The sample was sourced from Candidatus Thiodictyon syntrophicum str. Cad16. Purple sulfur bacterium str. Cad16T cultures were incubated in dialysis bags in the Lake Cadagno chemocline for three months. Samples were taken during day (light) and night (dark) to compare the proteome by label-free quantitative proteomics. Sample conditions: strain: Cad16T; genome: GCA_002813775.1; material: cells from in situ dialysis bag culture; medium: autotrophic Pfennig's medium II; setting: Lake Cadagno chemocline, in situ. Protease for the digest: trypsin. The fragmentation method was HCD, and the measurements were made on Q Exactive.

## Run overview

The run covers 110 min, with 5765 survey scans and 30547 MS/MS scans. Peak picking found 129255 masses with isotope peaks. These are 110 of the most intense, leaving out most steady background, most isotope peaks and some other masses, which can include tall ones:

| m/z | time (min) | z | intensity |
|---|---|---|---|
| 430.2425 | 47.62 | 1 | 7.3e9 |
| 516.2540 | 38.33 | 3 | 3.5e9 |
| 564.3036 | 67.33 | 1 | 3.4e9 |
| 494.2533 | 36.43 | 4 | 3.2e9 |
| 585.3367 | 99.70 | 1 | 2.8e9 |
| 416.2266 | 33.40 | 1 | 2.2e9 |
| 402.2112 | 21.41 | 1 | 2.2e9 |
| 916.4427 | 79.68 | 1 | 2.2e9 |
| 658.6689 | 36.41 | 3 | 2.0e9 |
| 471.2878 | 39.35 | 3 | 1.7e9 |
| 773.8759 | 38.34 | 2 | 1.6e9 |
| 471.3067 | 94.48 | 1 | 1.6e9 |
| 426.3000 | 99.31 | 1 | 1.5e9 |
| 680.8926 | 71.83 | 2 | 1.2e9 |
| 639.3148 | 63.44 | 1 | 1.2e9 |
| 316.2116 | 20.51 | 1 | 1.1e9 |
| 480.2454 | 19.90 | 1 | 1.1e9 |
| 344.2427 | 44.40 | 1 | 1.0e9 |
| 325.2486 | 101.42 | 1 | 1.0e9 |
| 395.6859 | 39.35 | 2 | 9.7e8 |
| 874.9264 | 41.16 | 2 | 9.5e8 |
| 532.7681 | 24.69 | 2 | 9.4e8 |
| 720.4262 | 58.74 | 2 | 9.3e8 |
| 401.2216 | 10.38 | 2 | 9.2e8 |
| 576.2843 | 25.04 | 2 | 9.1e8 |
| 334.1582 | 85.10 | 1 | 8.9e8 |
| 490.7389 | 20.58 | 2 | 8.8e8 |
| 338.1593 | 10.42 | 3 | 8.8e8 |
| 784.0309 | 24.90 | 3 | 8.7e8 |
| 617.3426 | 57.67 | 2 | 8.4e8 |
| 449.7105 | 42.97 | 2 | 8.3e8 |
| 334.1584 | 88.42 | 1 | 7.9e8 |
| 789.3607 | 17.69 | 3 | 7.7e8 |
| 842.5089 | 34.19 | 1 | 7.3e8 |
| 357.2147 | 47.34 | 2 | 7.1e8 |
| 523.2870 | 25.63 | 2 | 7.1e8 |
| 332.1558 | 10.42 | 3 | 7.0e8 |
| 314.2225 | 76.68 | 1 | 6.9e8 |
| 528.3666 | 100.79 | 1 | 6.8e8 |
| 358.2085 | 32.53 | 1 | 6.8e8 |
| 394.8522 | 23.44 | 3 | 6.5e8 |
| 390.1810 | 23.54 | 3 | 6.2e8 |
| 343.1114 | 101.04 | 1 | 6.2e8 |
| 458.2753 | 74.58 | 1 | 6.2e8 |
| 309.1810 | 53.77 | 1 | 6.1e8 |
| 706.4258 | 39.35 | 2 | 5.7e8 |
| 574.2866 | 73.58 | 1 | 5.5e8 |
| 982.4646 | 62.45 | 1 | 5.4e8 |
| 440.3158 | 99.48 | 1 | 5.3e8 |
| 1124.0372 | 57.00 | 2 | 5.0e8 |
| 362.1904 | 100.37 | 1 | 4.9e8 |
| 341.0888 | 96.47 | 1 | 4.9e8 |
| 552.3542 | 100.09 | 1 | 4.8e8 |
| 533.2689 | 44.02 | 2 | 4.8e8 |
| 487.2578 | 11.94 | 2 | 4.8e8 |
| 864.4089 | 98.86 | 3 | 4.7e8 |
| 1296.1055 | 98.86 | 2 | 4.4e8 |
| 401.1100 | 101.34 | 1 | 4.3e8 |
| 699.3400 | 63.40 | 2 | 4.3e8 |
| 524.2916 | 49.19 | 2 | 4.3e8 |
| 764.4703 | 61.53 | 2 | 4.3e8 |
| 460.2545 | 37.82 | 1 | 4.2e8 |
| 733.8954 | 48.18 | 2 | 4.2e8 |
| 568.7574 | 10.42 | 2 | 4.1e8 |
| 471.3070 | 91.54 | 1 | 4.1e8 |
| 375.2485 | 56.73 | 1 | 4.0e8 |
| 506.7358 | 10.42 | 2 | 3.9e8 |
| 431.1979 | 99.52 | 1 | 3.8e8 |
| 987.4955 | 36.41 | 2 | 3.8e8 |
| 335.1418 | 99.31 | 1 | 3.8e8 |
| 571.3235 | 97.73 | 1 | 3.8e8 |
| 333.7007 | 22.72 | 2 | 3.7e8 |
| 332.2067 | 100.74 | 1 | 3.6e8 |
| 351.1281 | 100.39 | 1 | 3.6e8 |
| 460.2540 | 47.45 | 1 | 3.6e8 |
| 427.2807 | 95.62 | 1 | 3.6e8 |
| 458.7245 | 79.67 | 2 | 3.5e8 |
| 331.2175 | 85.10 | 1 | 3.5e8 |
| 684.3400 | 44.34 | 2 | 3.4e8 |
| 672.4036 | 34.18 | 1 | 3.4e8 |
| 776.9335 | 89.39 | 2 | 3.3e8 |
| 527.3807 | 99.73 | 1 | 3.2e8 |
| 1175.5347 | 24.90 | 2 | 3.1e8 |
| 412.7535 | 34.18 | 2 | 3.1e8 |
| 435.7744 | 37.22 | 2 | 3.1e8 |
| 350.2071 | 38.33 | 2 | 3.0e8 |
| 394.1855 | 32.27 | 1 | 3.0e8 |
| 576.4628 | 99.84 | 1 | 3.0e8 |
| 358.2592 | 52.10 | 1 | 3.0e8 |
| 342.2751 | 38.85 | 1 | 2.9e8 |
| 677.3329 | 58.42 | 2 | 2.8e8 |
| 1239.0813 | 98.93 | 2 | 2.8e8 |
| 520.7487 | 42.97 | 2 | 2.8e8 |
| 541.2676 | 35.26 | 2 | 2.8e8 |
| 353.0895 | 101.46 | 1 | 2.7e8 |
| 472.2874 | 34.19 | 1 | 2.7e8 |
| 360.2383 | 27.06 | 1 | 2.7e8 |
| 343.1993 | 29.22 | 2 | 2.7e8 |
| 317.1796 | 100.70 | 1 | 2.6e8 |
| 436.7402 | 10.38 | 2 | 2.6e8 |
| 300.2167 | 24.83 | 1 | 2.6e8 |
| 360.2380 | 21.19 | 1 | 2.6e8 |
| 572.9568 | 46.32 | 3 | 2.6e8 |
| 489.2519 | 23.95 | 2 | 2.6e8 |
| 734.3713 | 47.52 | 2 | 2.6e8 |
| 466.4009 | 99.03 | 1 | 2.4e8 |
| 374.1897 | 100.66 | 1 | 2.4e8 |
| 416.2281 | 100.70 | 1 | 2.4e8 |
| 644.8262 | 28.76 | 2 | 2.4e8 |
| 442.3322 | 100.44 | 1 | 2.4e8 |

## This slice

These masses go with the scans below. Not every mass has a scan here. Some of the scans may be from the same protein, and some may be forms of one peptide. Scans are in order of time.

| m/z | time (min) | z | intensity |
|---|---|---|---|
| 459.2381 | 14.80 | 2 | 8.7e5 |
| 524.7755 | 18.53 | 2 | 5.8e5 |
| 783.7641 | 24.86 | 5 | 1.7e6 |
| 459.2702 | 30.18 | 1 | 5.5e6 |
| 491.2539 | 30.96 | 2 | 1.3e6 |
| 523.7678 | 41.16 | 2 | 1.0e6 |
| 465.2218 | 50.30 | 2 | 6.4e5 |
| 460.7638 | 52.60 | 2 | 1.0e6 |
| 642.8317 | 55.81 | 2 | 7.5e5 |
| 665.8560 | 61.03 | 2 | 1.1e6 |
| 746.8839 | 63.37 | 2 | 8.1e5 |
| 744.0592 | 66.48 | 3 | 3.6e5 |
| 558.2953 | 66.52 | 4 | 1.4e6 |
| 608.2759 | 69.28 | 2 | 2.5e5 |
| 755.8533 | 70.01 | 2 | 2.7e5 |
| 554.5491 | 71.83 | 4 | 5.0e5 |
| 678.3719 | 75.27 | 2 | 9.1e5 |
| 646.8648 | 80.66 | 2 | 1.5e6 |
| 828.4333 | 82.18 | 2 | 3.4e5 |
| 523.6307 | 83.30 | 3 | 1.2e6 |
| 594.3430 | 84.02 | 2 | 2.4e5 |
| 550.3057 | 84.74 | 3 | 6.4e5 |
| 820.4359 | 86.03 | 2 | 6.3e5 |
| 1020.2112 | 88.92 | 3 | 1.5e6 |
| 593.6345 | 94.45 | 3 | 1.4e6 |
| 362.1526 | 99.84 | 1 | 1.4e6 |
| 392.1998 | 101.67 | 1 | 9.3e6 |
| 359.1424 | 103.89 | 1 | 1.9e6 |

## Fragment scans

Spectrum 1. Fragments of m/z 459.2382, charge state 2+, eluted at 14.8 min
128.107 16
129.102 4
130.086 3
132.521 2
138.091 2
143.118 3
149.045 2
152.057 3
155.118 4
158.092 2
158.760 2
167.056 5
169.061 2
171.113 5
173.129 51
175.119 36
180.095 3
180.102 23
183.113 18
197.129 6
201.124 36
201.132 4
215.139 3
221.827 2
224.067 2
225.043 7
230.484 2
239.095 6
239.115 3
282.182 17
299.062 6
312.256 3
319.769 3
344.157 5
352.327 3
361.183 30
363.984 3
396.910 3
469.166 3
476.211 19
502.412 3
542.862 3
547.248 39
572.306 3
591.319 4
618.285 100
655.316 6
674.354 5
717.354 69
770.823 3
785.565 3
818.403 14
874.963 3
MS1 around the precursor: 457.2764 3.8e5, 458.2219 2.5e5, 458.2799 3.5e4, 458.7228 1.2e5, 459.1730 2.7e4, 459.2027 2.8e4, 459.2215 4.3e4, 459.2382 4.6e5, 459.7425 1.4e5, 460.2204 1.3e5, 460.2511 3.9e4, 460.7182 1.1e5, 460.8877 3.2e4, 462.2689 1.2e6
Assignments: {"143.118": "int VA-CO", "158.092": "y1-NH3", "171.113": "int VA", "173.129": "a2", "175.119": "y1", "183.113": "b2-H2O", "201.124": "b2", "282.182": "b3-H2O", "344.157": "y3-NH3", "361.183": "y3", "476.211": "y4", "547.248": "y5", "618.285": "y6", "717.354": "y7", "818.403": "y8"}
Peptide: VTVAADADR (confident, 99%)
From: Leucine--tRNA ligase (leuS, A0A2K8UFT2, Candidatus Thiodictyon)

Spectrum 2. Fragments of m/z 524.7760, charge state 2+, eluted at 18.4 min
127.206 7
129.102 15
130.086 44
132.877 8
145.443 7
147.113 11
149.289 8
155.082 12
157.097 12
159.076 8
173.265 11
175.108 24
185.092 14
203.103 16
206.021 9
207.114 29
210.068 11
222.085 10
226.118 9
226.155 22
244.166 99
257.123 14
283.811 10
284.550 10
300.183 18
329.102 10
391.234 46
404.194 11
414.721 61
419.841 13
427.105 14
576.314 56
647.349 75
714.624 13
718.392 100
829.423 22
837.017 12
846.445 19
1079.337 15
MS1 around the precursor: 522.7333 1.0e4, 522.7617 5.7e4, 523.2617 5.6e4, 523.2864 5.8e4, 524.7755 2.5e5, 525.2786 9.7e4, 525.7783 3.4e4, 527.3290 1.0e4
Assignments: {"129.102": "y1-H2O", "130.086": "y1-NH3", "147.113": "y1", "175.108": "a2", "185.092": "b2-H2O", "203.103": "b2", "226.155": "y2-H2O", "244.166": "y2", "257.123": "int AGQ", "391.234": "y3", "404.194": "int AGQF", "576.314": "y5", "647.349": "y6", "718.392": "y7", "829.423": "y8-NH3", "846.445": "y8"}
Peptide: TTQAAGQFPK (confident, 99%)
From: DUF3611 family protein (THSYN_18225, A0A2K8UAT4, Candidatus Thiodictyon)

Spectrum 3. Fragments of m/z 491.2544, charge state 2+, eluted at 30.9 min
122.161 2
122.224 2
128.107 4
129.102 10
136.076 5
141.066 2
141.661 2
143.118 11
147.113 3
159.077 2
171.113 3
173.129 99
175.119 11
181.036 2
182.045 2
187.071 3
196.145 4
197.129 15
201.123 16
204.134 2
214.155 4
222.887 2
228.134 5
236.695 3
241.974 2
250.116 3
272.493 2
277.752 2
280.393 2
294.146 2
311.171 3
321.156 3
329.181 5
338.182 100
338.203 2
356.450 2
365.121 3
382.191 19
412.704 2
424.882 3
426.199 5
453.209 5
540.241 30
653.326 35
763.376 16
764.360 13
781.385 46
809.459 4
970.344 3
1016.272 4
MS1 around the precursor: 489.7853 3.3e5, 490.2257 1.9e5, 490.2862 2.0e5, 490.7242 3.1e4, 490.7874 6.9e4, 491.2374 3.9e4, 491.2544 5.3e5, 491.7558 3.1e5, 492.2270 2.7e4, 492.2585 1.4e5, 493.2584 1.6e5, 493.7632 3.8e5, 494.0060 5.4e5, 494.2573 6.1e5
Assignments: {"136.076": "immonium Y", "173.129": "a2", "175.119": "y1", "201.123": "b2", "228.134": "int VQ", "311.171": "b3-H2O", "321.156": "y2-NH3", "329.181": "b3", "338.182": "y2", "382.191": "y6-H2O²⁺", "453.209": "y3", "540.241": "y4", "653.326": "y5", "763.376": "y6-H2O", "764.360": "y6-NH3", "781.385": "y6"}
Peptide: TVQLSDYR (confident, 99%)
From: thioredoxin-dependent peroxiredoxin (THSYN_07415, A0A2K8U5G8, Candidatus Thiodictyon)

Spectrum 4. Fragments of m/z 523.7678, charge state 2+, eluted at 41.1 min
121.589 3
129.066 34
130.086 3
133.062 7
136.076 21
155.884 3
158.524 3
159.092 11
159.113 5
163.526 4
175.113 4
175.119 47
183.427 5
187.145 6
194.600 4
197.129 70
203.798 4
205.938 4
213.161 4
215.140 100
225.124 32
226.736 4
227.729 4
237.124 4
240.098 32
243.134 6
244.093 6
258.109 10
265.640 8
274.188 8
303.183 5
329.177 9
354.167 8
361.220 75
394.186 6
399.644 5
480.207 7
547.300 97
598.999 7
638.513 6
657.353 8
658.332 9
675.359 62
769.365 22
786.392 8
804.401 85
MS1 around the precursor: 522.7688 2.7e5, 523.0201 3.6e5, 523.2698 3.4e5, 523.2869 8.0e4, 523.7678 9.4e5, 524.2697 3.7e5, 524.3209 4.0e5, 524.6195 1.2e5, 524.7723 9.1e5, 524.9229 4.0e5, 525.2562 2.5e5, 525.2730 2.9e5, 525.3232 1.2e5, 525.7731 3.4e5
Assignments: {"159.092": "immonium W", "175.119": "y1", "215.140": "a2", "225.124": "b2-H2O", "240.098": "int EQ-H2O", "243.134": "b2", "258.109": "int EQ", "265.640": "y4-NH3²⁺", "274.188": "y2", "329.177": "y5-H2O²⁺", "354.167": "b3-H2O", "361.220": "y3", "547.300": "y4", "657.353": "y5-H2O", "658.332": "y5-NH3", "675.359": "y5", "786.392": "y6-H2O", "804.401": "y6"}
Peptide: EIEQWSVR (confident, 99%)
From: Leucine--tRNA ligase (leuS, A0A2K8UFT2, Candidatus Thiodictyon)

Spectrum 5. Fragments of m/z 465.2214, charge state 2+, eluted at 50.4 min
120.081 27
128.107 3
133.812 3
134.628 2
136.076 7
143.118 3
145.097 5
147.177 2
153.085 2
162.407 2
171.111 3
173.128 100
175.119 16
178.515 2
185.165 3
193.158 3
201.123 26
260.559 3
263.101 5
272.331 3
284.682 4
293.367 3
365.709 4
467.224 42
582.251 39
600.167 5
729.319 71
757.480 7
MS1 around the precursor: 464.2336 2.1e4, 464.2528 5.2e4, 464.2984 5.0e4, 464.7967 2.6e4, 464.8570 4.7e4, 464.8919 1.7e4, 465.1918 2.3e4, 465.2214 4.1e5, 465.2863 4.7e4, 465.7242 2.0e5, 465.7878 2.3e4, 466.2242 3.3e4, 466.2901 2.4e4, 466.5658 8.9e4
Assignments: {"120.081": "immonium F", "136.076": "immonium Y", "173.128": "a2", "175.119": "y1", "201.123": "b2", "263.101": "int FD", "467.224": "y3", "582.251": "y4", "729.319": "y5"}
Peptide: SLFDYER (confident, 98%)
From: Leucine--tRNA ligase (leuS, A0A2K8UFT2, Candidatus Thiodictyon)

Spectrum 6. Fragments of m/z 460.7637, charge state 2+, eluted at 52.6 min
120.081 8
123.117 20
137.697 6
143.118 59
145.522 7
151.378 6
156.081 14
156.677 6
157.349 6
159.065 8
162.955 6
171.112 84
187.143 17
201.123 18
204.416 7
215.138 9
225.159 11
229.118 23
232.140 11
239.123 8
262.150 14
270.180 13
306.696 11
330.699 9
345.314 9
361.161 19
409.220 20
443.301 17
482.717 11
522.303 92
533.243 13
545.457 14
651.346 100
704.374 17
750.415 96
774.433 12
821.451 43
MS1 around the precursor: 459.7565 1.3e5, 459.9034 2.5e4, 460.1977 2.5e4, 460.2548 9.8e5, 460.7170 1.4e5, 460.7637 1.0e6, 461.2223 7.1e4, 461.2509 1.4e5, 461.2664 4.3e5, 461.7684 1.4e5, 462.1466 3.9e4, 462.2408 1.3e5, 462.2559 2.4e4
Assignments: {"120.081": "immonium F", "143.118": "a2", "171.112": "b2", "201.123": "int VE-CO", "229.118": "int VE", "262.150": "y2", "270.180": "b3", "409.220": "y3", "522.303": "y4", "651.346": "y5", "750.415": "y6", "821.451": "y7"}
Peptide: VAVELFSR (confident, 99%)
From: Putative restriction endonuclease domain-containing protein (THSYN_05055, A0A2K8U468, Candidatus Thiodictyon)

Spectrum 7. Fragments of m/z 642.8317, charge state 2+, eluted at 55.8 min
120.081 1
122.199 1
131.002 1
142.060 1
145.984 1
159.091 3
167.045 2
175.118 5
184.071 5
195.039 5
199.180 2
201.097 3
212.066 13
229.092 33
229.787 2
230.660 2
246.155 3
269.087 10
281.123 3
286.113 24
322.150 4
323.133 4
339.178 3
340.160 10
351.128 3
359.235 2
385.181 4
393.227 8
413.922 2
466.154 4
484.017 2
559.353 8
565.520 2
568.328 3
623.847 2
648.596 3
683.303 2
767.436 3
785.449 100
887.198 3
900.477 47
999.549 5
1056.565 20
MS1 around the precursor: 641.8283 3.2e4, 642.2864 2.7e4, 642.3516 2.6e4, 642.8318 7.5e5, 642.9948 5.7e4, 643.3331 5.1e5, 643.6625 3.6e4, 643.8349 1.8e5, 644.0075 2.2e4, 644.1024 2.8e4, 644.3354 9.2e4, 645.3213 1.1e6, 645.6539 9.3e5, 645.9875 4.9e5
Assignments: {"175.118": "y1", "201.097": "a2", "212.066": "b2-NH3", "229.092": "b2", "246.155": "y2", "269.087": "b3-NH3", "286.113": "b3", "359.235": "y3", "385.181": "b4", "393.227": "y7²⁺", "559.353": "y5", "767.436": "y7-H2O", "785.449": "y7", "900.477": "y8", "999.549": "y9", "1056.565": "y10"}
Peptide: NNGVDPESLIAR (confident, 99%)
From: Leucine--tRNA ligase (leuS, A0A2K8UFT2, Candidatus Thiodictyon)

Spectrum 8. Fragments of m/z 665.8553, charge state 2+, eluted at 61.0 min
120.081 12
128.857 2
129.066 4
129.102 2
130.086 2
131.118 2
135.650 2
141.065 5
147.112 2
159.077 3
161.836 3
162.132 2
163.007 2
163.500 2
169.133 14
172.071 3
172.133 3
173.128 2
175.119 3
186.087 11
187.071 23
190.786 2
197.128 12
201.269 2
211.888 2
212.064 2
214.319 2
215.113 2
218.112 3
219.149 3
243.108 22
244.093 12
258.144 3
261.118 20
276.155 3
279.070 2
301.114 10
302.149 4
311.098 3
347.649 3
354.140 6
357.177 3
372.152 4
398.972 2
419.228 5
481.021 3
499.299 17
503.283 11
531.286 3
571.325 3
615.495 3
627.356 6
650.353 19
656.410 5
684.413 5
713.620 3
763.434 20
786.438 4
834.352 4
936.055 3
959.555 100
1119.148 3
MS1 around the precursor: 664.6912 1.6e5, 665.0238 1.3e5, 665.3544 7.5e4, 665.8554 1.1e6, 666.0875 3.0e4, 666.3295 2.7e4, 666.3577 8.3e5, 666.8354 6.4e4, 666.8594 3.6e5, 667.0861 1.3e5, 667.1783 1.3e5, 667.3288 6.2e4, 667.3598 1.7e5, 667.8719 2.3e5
Assignments: {"120.081": "immonium F", "129.102": "y1-H2O", "130.086": "y1-NH3", "147.112": "y1", "159.077": "a2", "169.133": "int PV-CO", "186.087": "int GQ", "187.071": "b2", "197.128": "int PV", "244.093": "b3", "258.144": "y2-H2O", "276.155": "y2", "301.114": "int DGQ", "354.140": "b4-H2O", "357.177": "int GGIE", "372.152": "b4", "503.283": "y5", "571.325": "int PVLFGG", "650.353": "y6", "763.434": "y7", "959.555": "y9"}
Peptide: ADGQPVLFGGIEK (confident, 99%)
From: Leucine--tRNA ligase (leuS, A0A2K8UFT2, Candidatus Thiodictyon)

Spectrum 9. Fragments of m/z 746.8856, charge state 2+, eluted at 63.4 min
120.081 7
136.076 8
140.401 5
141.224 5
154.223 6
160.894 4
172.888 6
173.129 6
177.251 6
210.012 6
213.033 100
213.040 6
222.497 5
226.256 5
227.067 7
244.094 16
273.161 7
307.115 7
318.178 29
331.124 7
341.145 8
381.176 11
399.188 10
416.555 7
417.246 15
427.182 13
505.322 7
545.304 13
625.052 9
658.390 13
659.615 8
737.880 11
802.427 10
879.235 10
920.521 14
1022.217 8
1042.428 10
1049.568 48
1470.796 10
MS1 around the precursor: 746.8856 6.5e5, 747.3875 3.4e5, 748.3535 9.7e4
Assignments: {"136.076": "immonium Y", "227.067": "b2-NH3", "244.094": "b2", "318.178": "y3", "331.124": "b3", "417.246": "y4", "427.182": "b4-NH3", "545.304": "y5", "658.390": "y6", "737.880": "precursor-H2O²⁺", "920.521": "y8", "1049.568": "y9"}
Peptide: QDSIEYVLQVNGK (confident, 99%)
From: Leucine--tRNA ligase (leuS, A0A2K8UFT2, Candidatus Thiodictyon)

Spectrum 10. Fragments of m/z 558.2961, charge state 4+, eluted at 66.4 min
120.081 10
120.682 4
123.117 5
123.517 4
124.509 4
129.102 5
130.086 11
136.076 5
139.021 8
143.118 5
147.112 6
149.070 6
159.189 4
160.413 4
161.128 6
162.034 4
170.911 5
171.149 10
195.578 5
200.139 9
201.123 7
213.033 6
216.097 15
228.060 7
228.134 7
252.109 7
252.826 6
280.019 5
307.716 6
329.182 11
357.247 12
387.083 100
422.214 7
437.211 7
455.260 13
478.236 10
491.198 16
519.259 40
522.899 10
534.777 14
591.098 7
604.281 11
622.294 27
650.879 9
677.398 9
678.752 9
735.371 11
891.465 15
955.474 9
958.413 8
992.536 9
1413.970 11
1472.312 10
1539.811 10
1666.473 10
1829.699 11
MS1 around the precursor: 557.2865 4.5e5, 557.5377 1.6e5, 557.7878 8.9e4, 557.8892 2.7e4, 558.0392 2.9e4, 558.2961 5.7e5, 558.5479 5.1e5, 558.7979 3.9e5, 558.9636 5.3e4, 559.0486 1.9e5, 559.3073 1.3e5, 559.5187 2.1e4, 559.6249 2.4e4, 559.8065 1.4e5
Assignments: {"129.102": "y1-H2O", "130.086": "y1-NH3", "147.112": "y1", "329.182": "int TNL", "437.211": "int GELH", "455.260": "y4-CH4SO", "478.236": "y8²⁺", "491.198": "b4-H2O", "519.259": "y4", "534.777": "y9²⁺", "604.281": "b5-H2O", "622.294": "b5", "735.371": "b6", "891.465": "y8-CH4SO", "955.474": "y8"}
Peptide: EQHNLIVTNLIGELHPQM(+15.99)K (fairly confident, 90%)
From: Putative restriction endonuclease domain-containing protein (THSYN_05055, A0A2K8U468, Candidatus Thiodictyon)

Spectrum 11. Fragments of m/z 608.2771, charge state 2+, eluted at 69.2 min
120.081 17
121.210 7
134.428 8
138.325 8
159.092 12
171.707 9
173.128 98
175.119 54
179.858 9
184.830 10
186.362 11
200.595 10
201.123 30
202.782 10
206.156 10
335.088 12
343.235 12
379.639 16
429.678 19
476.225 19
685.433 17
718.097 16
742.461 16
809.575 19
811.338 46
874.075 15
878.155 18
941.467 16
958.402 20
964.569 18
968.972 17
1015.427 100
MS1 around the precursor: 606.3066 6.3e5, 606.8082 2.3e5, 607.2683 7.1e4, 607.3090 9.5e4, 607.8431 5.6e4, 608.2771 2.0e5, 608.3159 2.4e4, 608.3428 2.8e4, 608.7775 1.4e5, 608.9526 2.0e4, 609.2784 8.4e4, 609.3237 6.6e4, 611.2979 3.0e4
Assignments: {"120.081": "immonium F", "159.092": "immonium W", "173.128": "a2", "175.119": "y1", "201.123": "b2", "476.225": "y3", "811.338": "y6", "958.402": "y7", "1015.427": "y8"}
Peptide: SLGFGYDWDR (confident, 99%)
From: Leucine--tRNA ligase (leuS, A0A2K8UFT2, Candidatus Thiodictyon)

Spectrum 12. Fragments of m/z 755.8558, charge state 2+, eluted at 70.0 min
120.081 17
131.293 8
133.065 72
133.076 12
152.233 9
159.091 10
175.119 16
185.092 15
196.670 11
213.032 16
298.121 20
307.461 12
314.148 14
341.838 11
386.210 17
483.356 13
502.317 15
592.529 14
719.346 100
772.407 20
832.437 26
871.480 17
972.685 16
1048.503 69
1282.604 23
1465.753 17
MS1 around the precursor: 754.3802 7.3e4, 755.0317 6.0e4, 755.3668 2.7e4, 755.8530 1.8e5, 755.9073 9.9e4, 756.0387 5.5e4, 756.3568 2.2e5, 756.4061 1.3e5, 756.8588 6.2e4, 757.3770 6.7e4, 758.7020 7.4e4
Assignments: {"120.081": "immonium F", "175.119": "y1", "185.092": "int PS", "298.121": "b3-H2O", "719.346": "y6", "832.437": "y7", "1048.503": "y9", "1282.604": "y11"}
Peptide: MPSFSELPNGEFR (fairly confident, 90%)
From: Leucine--tRNA ligase (leuS, A0A2K8UFT2, Candidatus Thiodictyon)

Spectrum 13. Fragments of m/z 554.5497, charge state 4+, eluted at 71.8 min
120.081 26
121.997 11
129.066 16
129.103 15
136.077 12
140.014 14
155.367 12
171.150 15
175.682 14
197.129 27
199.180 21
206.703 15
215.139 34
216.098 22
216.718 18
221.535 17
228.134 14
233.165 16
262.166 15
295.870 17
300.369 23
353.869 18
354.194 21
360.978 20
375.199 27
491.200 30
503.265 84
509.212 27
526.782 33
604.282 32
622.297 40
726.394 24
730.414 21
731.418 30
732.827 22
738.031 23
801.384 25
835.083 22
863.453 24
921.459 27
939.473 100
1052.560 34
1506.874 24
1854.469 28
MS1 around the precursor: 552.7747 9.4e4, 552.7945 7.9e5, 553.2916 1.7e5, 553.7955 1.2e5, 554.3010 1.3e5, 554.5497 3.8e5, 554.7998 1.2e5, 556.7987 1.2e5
Assignments: {"129.103": "y1-H2O", "491.200": "b4-H2O", "503.265": "y4", "509.212": "b4", "526.782": "y9²⁺", "604.282": "b5-H2O", "622.297": "b5", "921.459": "y8-H2O", "939.473": "y8", "1052.560": "y9"}
Peptide: EQHNLIVTNLIGELHPQMK selected as M+1 (fairly confident, 90%)
From: Putative restriction endonuclease domain-containing protein (THSYN_05055, A0A2K8U468, Candidatus Thiodictyon)

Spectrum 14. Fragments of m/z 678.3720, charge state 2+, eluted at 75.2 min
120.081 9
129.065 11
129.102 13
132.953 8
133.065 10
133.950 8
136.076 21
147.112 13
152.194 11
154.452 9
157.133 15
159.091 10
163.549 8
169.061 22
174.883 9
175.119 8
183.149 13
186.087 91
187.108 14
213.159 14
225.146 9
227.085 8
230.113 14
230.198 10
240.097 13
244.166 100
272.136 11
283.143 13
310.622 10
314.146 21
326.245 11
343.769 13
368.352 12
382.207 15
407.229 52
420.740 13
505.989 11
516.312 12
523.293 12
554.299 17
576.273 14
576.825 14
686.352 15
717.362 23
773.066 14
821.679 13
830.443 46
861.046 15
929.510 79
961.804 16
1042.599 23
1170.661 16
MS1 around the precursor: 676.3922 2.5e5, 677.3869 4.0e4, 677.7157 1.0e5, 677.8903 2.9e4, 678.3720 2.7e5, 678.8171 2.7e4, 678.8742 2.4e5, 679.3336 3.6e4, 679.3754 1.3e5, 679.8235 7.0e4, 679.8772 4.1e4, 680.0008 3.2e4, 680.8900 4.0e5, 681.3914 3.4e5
Assignments: {"120.081": "immonium F", "129.102": "y1-H2O", "136.076": "immonium Y", "147.112": "y1", "169.061": "b2-NH3", "186.087": "b2", "213.159": "int LV", "244.166": "y2", "314.146": "b3", "326.245": "int LVL", "407.229": "y3", "523.293": "int VLYF", "554.299": "y4", "717.362": "y5", "830.443": "y6", "929.510": "y7", "1042.599": "y8", "1170.661": "y9"}
Peptide: GQQLVLYFYPK (confident, 99%)
From: thioredoxin-dependent peroxiredoxin (THSYN_07415, A0A2K8U5G8, Candidatus Thiodictyon)

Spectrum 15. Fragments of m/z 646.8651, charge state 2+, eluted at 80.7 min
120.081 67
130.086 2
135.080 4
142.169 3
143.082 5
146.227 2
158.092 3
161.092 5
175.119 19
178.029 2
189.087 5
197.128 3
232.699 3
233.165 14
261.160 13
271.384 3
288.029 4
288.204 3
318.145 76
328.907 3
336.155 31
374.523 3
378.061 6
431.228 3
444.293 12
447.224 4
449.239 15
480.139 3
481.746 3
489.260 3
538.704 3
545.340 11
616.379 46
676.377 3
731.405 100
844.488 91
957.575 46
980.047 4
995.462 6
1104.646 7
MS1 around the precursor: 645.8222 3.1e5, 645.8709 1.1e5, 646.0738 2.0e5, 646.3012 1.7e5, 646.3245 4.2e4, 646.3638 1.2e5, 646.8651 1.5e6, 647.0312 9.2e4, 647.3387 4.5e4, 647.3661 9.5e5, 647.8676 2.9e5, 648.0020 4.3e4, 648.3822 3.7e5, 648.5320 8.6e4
Assignments: {"120.081": "immonium F", "158.092": "y1-NH3", "161.092": "a2", "175.119": "y1", "189.087": "b2", "233.165": "int FL-CO", "261.160": "int FL", "288.204": "y2", "318.145": "b3-H2O", "336.155": "b3", "431.228": "b4-H2O", "444.293": "y4", "449.239": "b4", "545.340": "y5", "616.379": "y6", "731.405": "y7", "844.488": "y8", "957.575": "y9", "1104.646": "y10"}
Peptide: STFLIDATGVLR (confident, 99%)
From: thioredoxin-dependent peroxiredoxin (THSYN_07415, A0A2K8U5G8, Candidatus Thiodictyon)

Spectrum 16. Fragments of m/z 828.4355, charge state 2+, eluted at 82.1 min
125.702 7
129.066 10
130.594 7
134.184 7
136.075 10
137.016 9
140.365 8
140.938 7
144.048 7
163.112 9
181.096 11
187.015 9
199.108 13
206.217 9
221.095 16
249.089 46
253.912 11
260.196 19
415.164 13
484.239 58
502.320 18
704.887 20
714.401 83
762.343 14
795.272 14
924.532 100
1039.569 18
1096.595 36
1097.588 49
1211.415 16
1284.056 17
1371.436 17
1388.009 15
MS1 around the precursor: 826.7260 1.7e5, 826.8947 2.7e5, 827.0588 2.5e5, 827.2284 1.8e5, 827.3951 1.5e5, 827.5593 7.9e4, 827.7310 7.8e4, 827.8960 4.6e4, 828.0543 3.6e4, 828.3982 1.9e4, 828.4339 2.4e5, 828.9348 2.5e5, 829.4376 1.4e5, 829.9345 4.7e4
Assignments: {"181.096": "int TP-H2O", "199.108": "int TP", "221.095": "a2", "249.089": "b2", "260.196": "y2", "484.239": "int PTLGD", "502.320": "y4", "714.401": "y6", "924.532": "y8", "1039.569": "y9", "1096.595": "y10"}
Peptide: M(+15.99)TPTLGDPIPDLELK (confident, 99%)
From: thioredoxin-dependent peroxiredoxin (THSYN_07415, A0A2K8U5G8, Candidatus Thiodictyon)

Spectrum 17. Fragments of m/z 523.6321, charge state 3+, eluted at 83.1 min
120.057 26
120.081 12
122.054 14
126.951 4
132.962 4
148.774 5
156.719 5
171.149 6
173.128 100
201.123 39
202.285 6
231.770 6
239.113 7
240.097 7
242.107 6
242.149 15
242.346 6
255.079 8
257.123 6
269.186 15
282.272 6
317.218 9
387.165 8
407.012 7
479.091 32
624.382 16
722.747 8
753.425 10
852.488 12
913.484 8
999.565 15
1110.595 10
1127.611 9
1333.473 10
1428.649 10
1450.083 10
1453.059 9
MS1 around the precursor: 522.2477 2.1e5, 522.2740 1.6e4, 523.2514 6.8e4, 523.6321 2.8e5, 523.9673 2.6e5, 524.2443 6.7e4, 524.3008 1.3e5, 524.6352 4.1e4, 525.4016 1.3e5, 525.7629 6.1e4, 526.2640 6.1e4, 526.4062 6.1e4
Assignments: {"120.081": "immonium F", "173.128": "a2", "201.123": "b2", "242.149": "int LQ", "257.123": "int QQ", "317.218": "y3", "624.382": "y6", "753.425": "y7", "852.488": "y8", "999.565": "y9", "1110.595": "y10-NH3", "1127.611": "y10"}
Peptide: SLLQQFVEGLHVAK (confident, 99%)
From: DUF3611 family protein (THSYN_18225, A0A2K8UAT4, Candidatus Thiodictyon)

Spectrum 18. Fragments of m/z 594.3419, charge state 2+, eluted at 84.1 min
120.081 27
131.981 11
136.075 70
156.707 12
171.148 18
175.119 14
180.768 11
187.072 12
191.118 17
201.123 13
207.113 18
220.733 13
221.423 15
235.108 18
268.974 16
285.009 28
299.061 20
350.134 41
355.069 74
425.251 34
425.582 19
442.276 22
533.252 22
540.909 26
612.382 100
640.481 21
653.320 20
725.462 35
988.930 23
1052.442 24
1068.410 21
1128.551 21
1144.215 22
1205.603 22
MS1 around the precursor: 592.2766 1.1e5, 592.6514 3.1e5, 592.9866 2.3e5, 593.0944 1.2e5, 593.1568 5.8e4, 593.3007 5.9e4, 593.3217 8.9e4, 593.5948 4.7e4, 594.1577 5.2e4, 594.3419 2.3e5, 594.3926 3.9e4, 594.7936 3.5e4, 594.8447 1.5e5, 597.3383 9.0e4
Assignments: {"136.075": "immonium Y", "175.119": "y1", "207.113": "a2", "235.108": "b2", "350.134": "b3", "425.251": "y4-NH3", "442.276": "y4", "612.382": "y6", "725.462": "y7"}
Peptide: YADLLGIPGLR (fairly confident, 95%)
From: Plasmid stabilization protein (THSYN_19080, A0A2K8UB81, Candidatus Thiodictyon)

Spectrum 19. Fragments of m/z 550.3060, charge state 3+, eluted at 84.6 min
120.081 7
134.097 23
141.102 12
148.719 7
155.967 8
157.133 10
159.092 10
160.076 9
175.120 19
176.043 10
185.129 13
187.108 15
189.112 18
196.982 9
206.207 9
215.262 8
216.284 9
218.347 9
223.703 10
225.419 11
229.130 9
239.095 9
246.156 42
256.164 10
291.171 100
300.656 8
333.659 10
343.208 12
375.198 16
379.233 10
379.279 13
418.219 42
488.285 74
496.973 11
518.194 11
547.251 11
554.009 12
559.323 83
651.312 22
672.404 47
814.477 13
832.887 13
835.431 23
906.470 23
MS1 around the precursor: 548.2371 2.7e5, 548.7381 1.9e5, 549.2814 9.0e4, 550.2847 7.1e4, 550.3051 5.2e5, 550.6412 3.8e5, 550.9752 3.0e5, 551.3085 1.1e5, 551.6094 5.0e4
Assignments: {"157.133": "int LA-CO", "175.120": "y1", "185.129": "int LA", "229.130": "y2-NH3", "246.156": "y2", "256.164": "int LAA", "375.198": "y3", "418.219": "b8²⁺", "488.285": "y4", "559.323": "y5", "651.312": "b6", "672.404": "y6", "814.477": "y8", "835.431": "b8", "906.470": "b9"}
Peptide: GHVEEVLAAALALEAR (confident, 99%)
From: thioredoxin-dependent peroxiredoxin (THSYN_07415, A0A2K8U5G8, Candidatus Thiodictyon)

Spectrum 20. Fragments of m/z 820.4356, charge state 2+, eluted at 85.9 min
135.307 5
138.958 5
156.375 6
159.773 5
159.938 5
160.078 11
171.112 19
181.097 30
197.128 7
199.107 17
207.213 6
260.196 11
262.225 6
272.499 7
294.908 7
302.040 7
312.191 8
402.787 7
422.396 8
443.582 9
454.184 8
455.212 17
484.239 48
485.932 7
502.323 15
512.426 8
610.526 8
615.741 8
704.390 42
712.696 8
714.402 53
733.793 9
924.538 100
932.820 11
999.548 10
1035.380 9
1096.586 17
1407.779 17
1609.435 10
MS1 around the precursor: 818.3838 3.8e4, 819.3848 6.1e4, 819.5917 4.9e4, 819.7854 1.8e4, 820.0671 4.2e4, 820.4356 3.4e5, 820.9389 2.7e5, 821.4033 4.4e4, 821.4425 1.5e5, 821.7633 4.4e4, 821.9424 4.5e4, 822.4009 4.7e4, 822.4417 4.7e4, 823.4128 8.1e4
Compared with scan 16, the neutral mass is about 16.00 Da lighter. The peaks in common include scan 16's y2, y4, y6, y8 and y10.
Assignments: {"171.112": "int LG", "181.097": "int TP-H2O", "199.107": "int TP", "260.196": "y2", "312.191": "int PTL", "455.212": "int PDLE", "484.239": "int PTLGD", "502.323": "y4", "704.390": "y13²⁺", "714.402": "y6", "924.538": "y8", "1096.586": "y10", "1407.779": "y13"}
Peptide: MTPTLGDPIPDLELK (fairly confident, 90%)
From: thioredoxin-dependent peroxiredoxin (THSYN_07415, A0A2K8U5G8, Candidatus Thiodictyon)

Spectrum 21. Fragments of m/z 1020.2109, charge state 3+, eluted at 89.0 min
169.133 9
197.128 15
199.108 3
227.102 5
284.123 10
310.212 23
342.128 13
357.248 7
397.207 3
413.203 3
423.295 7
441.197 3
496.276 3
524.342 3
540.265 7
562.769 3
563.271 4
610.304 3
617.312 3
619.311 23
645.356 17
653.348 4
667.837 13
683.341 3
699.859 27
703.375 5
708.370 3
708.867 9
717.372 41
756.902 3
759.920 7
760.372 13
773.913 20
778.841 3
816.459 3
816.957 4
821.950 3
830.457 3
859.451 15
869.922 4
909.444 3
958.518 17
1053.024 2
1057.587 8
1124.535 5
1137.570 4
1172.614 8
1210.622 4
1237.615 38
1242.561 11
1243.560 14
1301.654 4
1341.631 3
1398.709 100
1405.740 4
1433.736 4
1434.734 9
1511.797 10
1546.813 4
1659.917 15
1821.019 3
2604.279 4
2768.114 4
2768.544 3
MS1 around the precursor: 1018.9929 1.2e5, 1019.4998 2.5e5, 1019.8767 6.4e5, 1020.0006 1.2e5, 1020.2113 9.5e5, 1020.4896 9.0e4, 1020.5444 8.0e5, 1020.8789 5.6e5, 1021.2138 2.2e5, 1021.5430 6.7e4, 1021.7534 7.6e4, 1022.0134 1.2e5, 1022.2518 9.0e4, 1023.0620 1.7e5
Assignments: {"169.133": "int PV-CO", "197.128": "int PV", "199.108": "b2", "227.102": "int PE", "310.212": "int LPV", "342.128": "int PED", "357.248": "y3", "423.295": "int LPVL", "441.197": "int PEDV", "540.265": "int PEDVV", "562.769": "b11²⁺", "563.271": "b11²⁺ M+1", "610.304": "b12-H2O²⁺", "619.311": "b12²⁺", "645.356": "y7", "667.837": "b13²⁺", "683.341": "b7", "699.859": "y14²⁺", "708.370": "b14-H2O²⁺", "708.867": "b14-H2O²⁺ M+1", "717.372": "b14²⁺", "773.913": "b15²⁺", "830.457": "b16²⁺", "859.451": "y9", "909.444": "b9", "958.518": "y10", "1057.587": "y11", "1124.535": "b11", "1172.614": "y12", "1237.615": "b12", "1301.654": "y13", "1398.709": "y14", "1405.740": "a14", "1433.736": "b14", "1434.734": "b14 M+1", "1511.797": "y15", "1546.813": "b15", "1659.917": "b16"}
Peptide: TPDGGVRPETNLPVLLPEDVVVDGSGSPLK selected as M+1 (confident, 99%)
From: Leucine--tRNA ligase (leuS, A0A2K8UFT2, Candidatus Thiodictyon)

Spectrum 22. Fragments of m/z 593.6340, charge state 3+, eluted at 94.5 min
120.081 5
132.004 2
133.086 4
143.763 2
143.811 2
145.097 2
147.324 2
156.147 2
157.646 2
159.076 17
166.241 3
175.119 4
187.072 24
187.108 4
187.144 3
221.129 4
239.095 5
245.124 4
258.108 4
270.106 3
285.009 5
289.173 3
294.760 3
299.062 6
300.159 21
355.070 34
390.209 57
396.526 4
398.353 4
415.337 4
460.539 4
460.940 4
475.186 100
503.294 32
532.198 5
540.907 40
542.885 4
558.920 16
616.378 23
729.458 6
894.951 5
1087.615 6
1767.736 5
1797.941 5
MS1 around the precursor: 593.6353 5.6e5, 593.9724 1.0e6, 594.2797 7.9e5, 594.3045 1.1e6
Assignments: {"120.081": "immonium F", "159.076": "a2", "175.119": "y1", "187.072": "b2", "245.124": "y2-NH3", "258.108": "b3", "390.209": "y4", "503.294": "y5", "616.378": "y6", "729.458": "y7", "1087.615": "y11"}
Peptide: DAADAFTAADTLILGASR (fairly confident, 90%)
From: thioredoxin-dependent peroxiredoxin (THSYN_07415, A0A2K8U5G8, Candidatus Thiodictyon)

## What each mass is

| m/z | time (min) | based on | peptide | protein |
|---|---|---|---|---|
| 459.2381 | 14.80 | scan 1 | VTVAADADR | leuS |
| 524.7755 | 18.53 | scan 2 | TTQAAGQFPK | DUF3611 family protein (A0A2K8UAT4) |
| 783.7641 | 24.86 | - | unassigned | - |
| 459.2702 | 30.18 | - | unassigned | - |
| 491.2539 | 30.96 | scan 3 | TVQLSDYR | thioredoxin-dependent peroxiredoxin (A0A2K8U5G8) |
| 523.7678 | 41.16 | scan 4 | EIEQWSVR | leuS |
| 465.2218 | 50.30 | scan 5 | SLFDYER | leuS |
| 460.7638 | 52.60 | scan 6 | VAVELFSR | Putative restriction endonuclease domain-containing protein (A0A2K8U468) |
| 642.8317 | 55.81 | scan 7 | NNGVDPESLIAR | leuS |
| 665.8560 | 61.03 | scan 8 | ADGQPVLFGGIEK | leuS |
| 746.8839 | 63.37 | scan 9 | QDSIEYVLQVNGK | leuS |
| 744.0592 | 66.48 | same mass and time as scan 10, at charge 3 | EQHNLIVTNLIGELHPQM(+15.99)K | Putative restriction endonuclease domain-containing protein (A0A2K8U468) |
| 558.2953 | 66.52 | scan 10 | EQHNLIVTNLIGELHPQM(+15.99)K | Putative restriction endonuclease domain-containing protein (A0A2K8U468) |
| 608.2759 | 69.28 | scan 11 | SLGFGYDWDR | leuS |
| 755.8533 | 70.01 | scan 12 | MPSFSELPNGEFR | leuS |
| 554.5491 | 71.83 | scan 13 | EQHNLIVTNLIGELHPQMK selected as M+1 | Putative restriction endonuclease domain-containing protein (A0A2K8U468) |
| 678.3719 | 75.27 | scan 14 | GQQLVLYFYPK | thioredoxin-dependent peroxiredoxin (A0A2K8U5G8) |
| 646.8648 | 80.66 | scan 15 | STFLIDATGVLR | thioredoxin-dependent peroxiredoxin (A0A2K8U5G8) |
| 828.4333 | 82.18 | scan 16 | M(+15.99)TPTLGDPIPDLELK | thioredoxin-dependent peroxiredoxin (A0A2K8U5G8) |
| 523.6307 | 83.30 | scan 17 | SLLQQFVEGLHVAK | DUF3611 family protein (A0A2K8UAT4) |
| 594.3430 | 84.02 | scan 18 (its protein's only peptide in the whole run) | YADLLGIPGLR | Plasmid stabilization protein (A0A2K8UB81) (rests on one peptide) |
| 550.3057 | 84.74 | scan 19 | GHVEEVLAAALALEAR | thioredoxin-dependent peroxiredoxin (A0A2K8U5G8) |
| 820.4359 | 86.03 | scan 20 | MTPTLGDPIPDLELK | thioredoxin-dependent peroxiredoxin (A0A2K8U5G8) |
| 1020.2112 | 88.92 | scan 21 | TPDGGVRPETNLPVLLPEDVVVDGSGSPLK selected as M+1 | leuS |
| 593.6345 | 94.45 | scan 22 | DAADAFTAADTLILGASR | thioredoxin-dependent peroxiredoxin (A0A2K8U5G8) |
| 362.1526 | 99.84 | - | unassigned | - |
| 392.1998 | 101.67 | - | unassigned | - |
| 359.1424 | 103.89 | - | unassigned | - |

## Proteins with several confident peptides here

- Scans 1, 4, 5, 7, 8, 9, 11, 12 and 21: 9 peptides of Leucine--tRNA ligase (leuS, A0A2K8UFT2, Candidatus Thiodictyon). These scans cover residues 114-123, 187-194, 437-466, 468-480, 602-614, 620-631, 710-716, 793-805 and 810-818 of its 873 residues.
- Scans 2 and 17: 2 peptides of DUF3611 family protein (THSYN_18225, A0A2K8UAT4, Candidatus Thiodictyon). These scans cover residues 2-15 and 192-201 of its 203 residues.
- Scans 3, 14, 15, 16, 19, 20 and 22: 6 peptides of thioredoxin-dependent peroxiredoxin (THSYN_07415, A0A2K8U5G8, Candidatus Thiodictyon). These scans cover residues 1-15, 21-39, 54-71, 121-132 and 142-157 of its 162 residues.
- Scans 6, 10 and 13: 2 peptides of Putative restriction endonuclease domain-containing protein (THSYN_05055, A0A2K8U468, Candidatus Thiodictyon). These scans cover residues 41-59 and 145-152 of its 193 residues.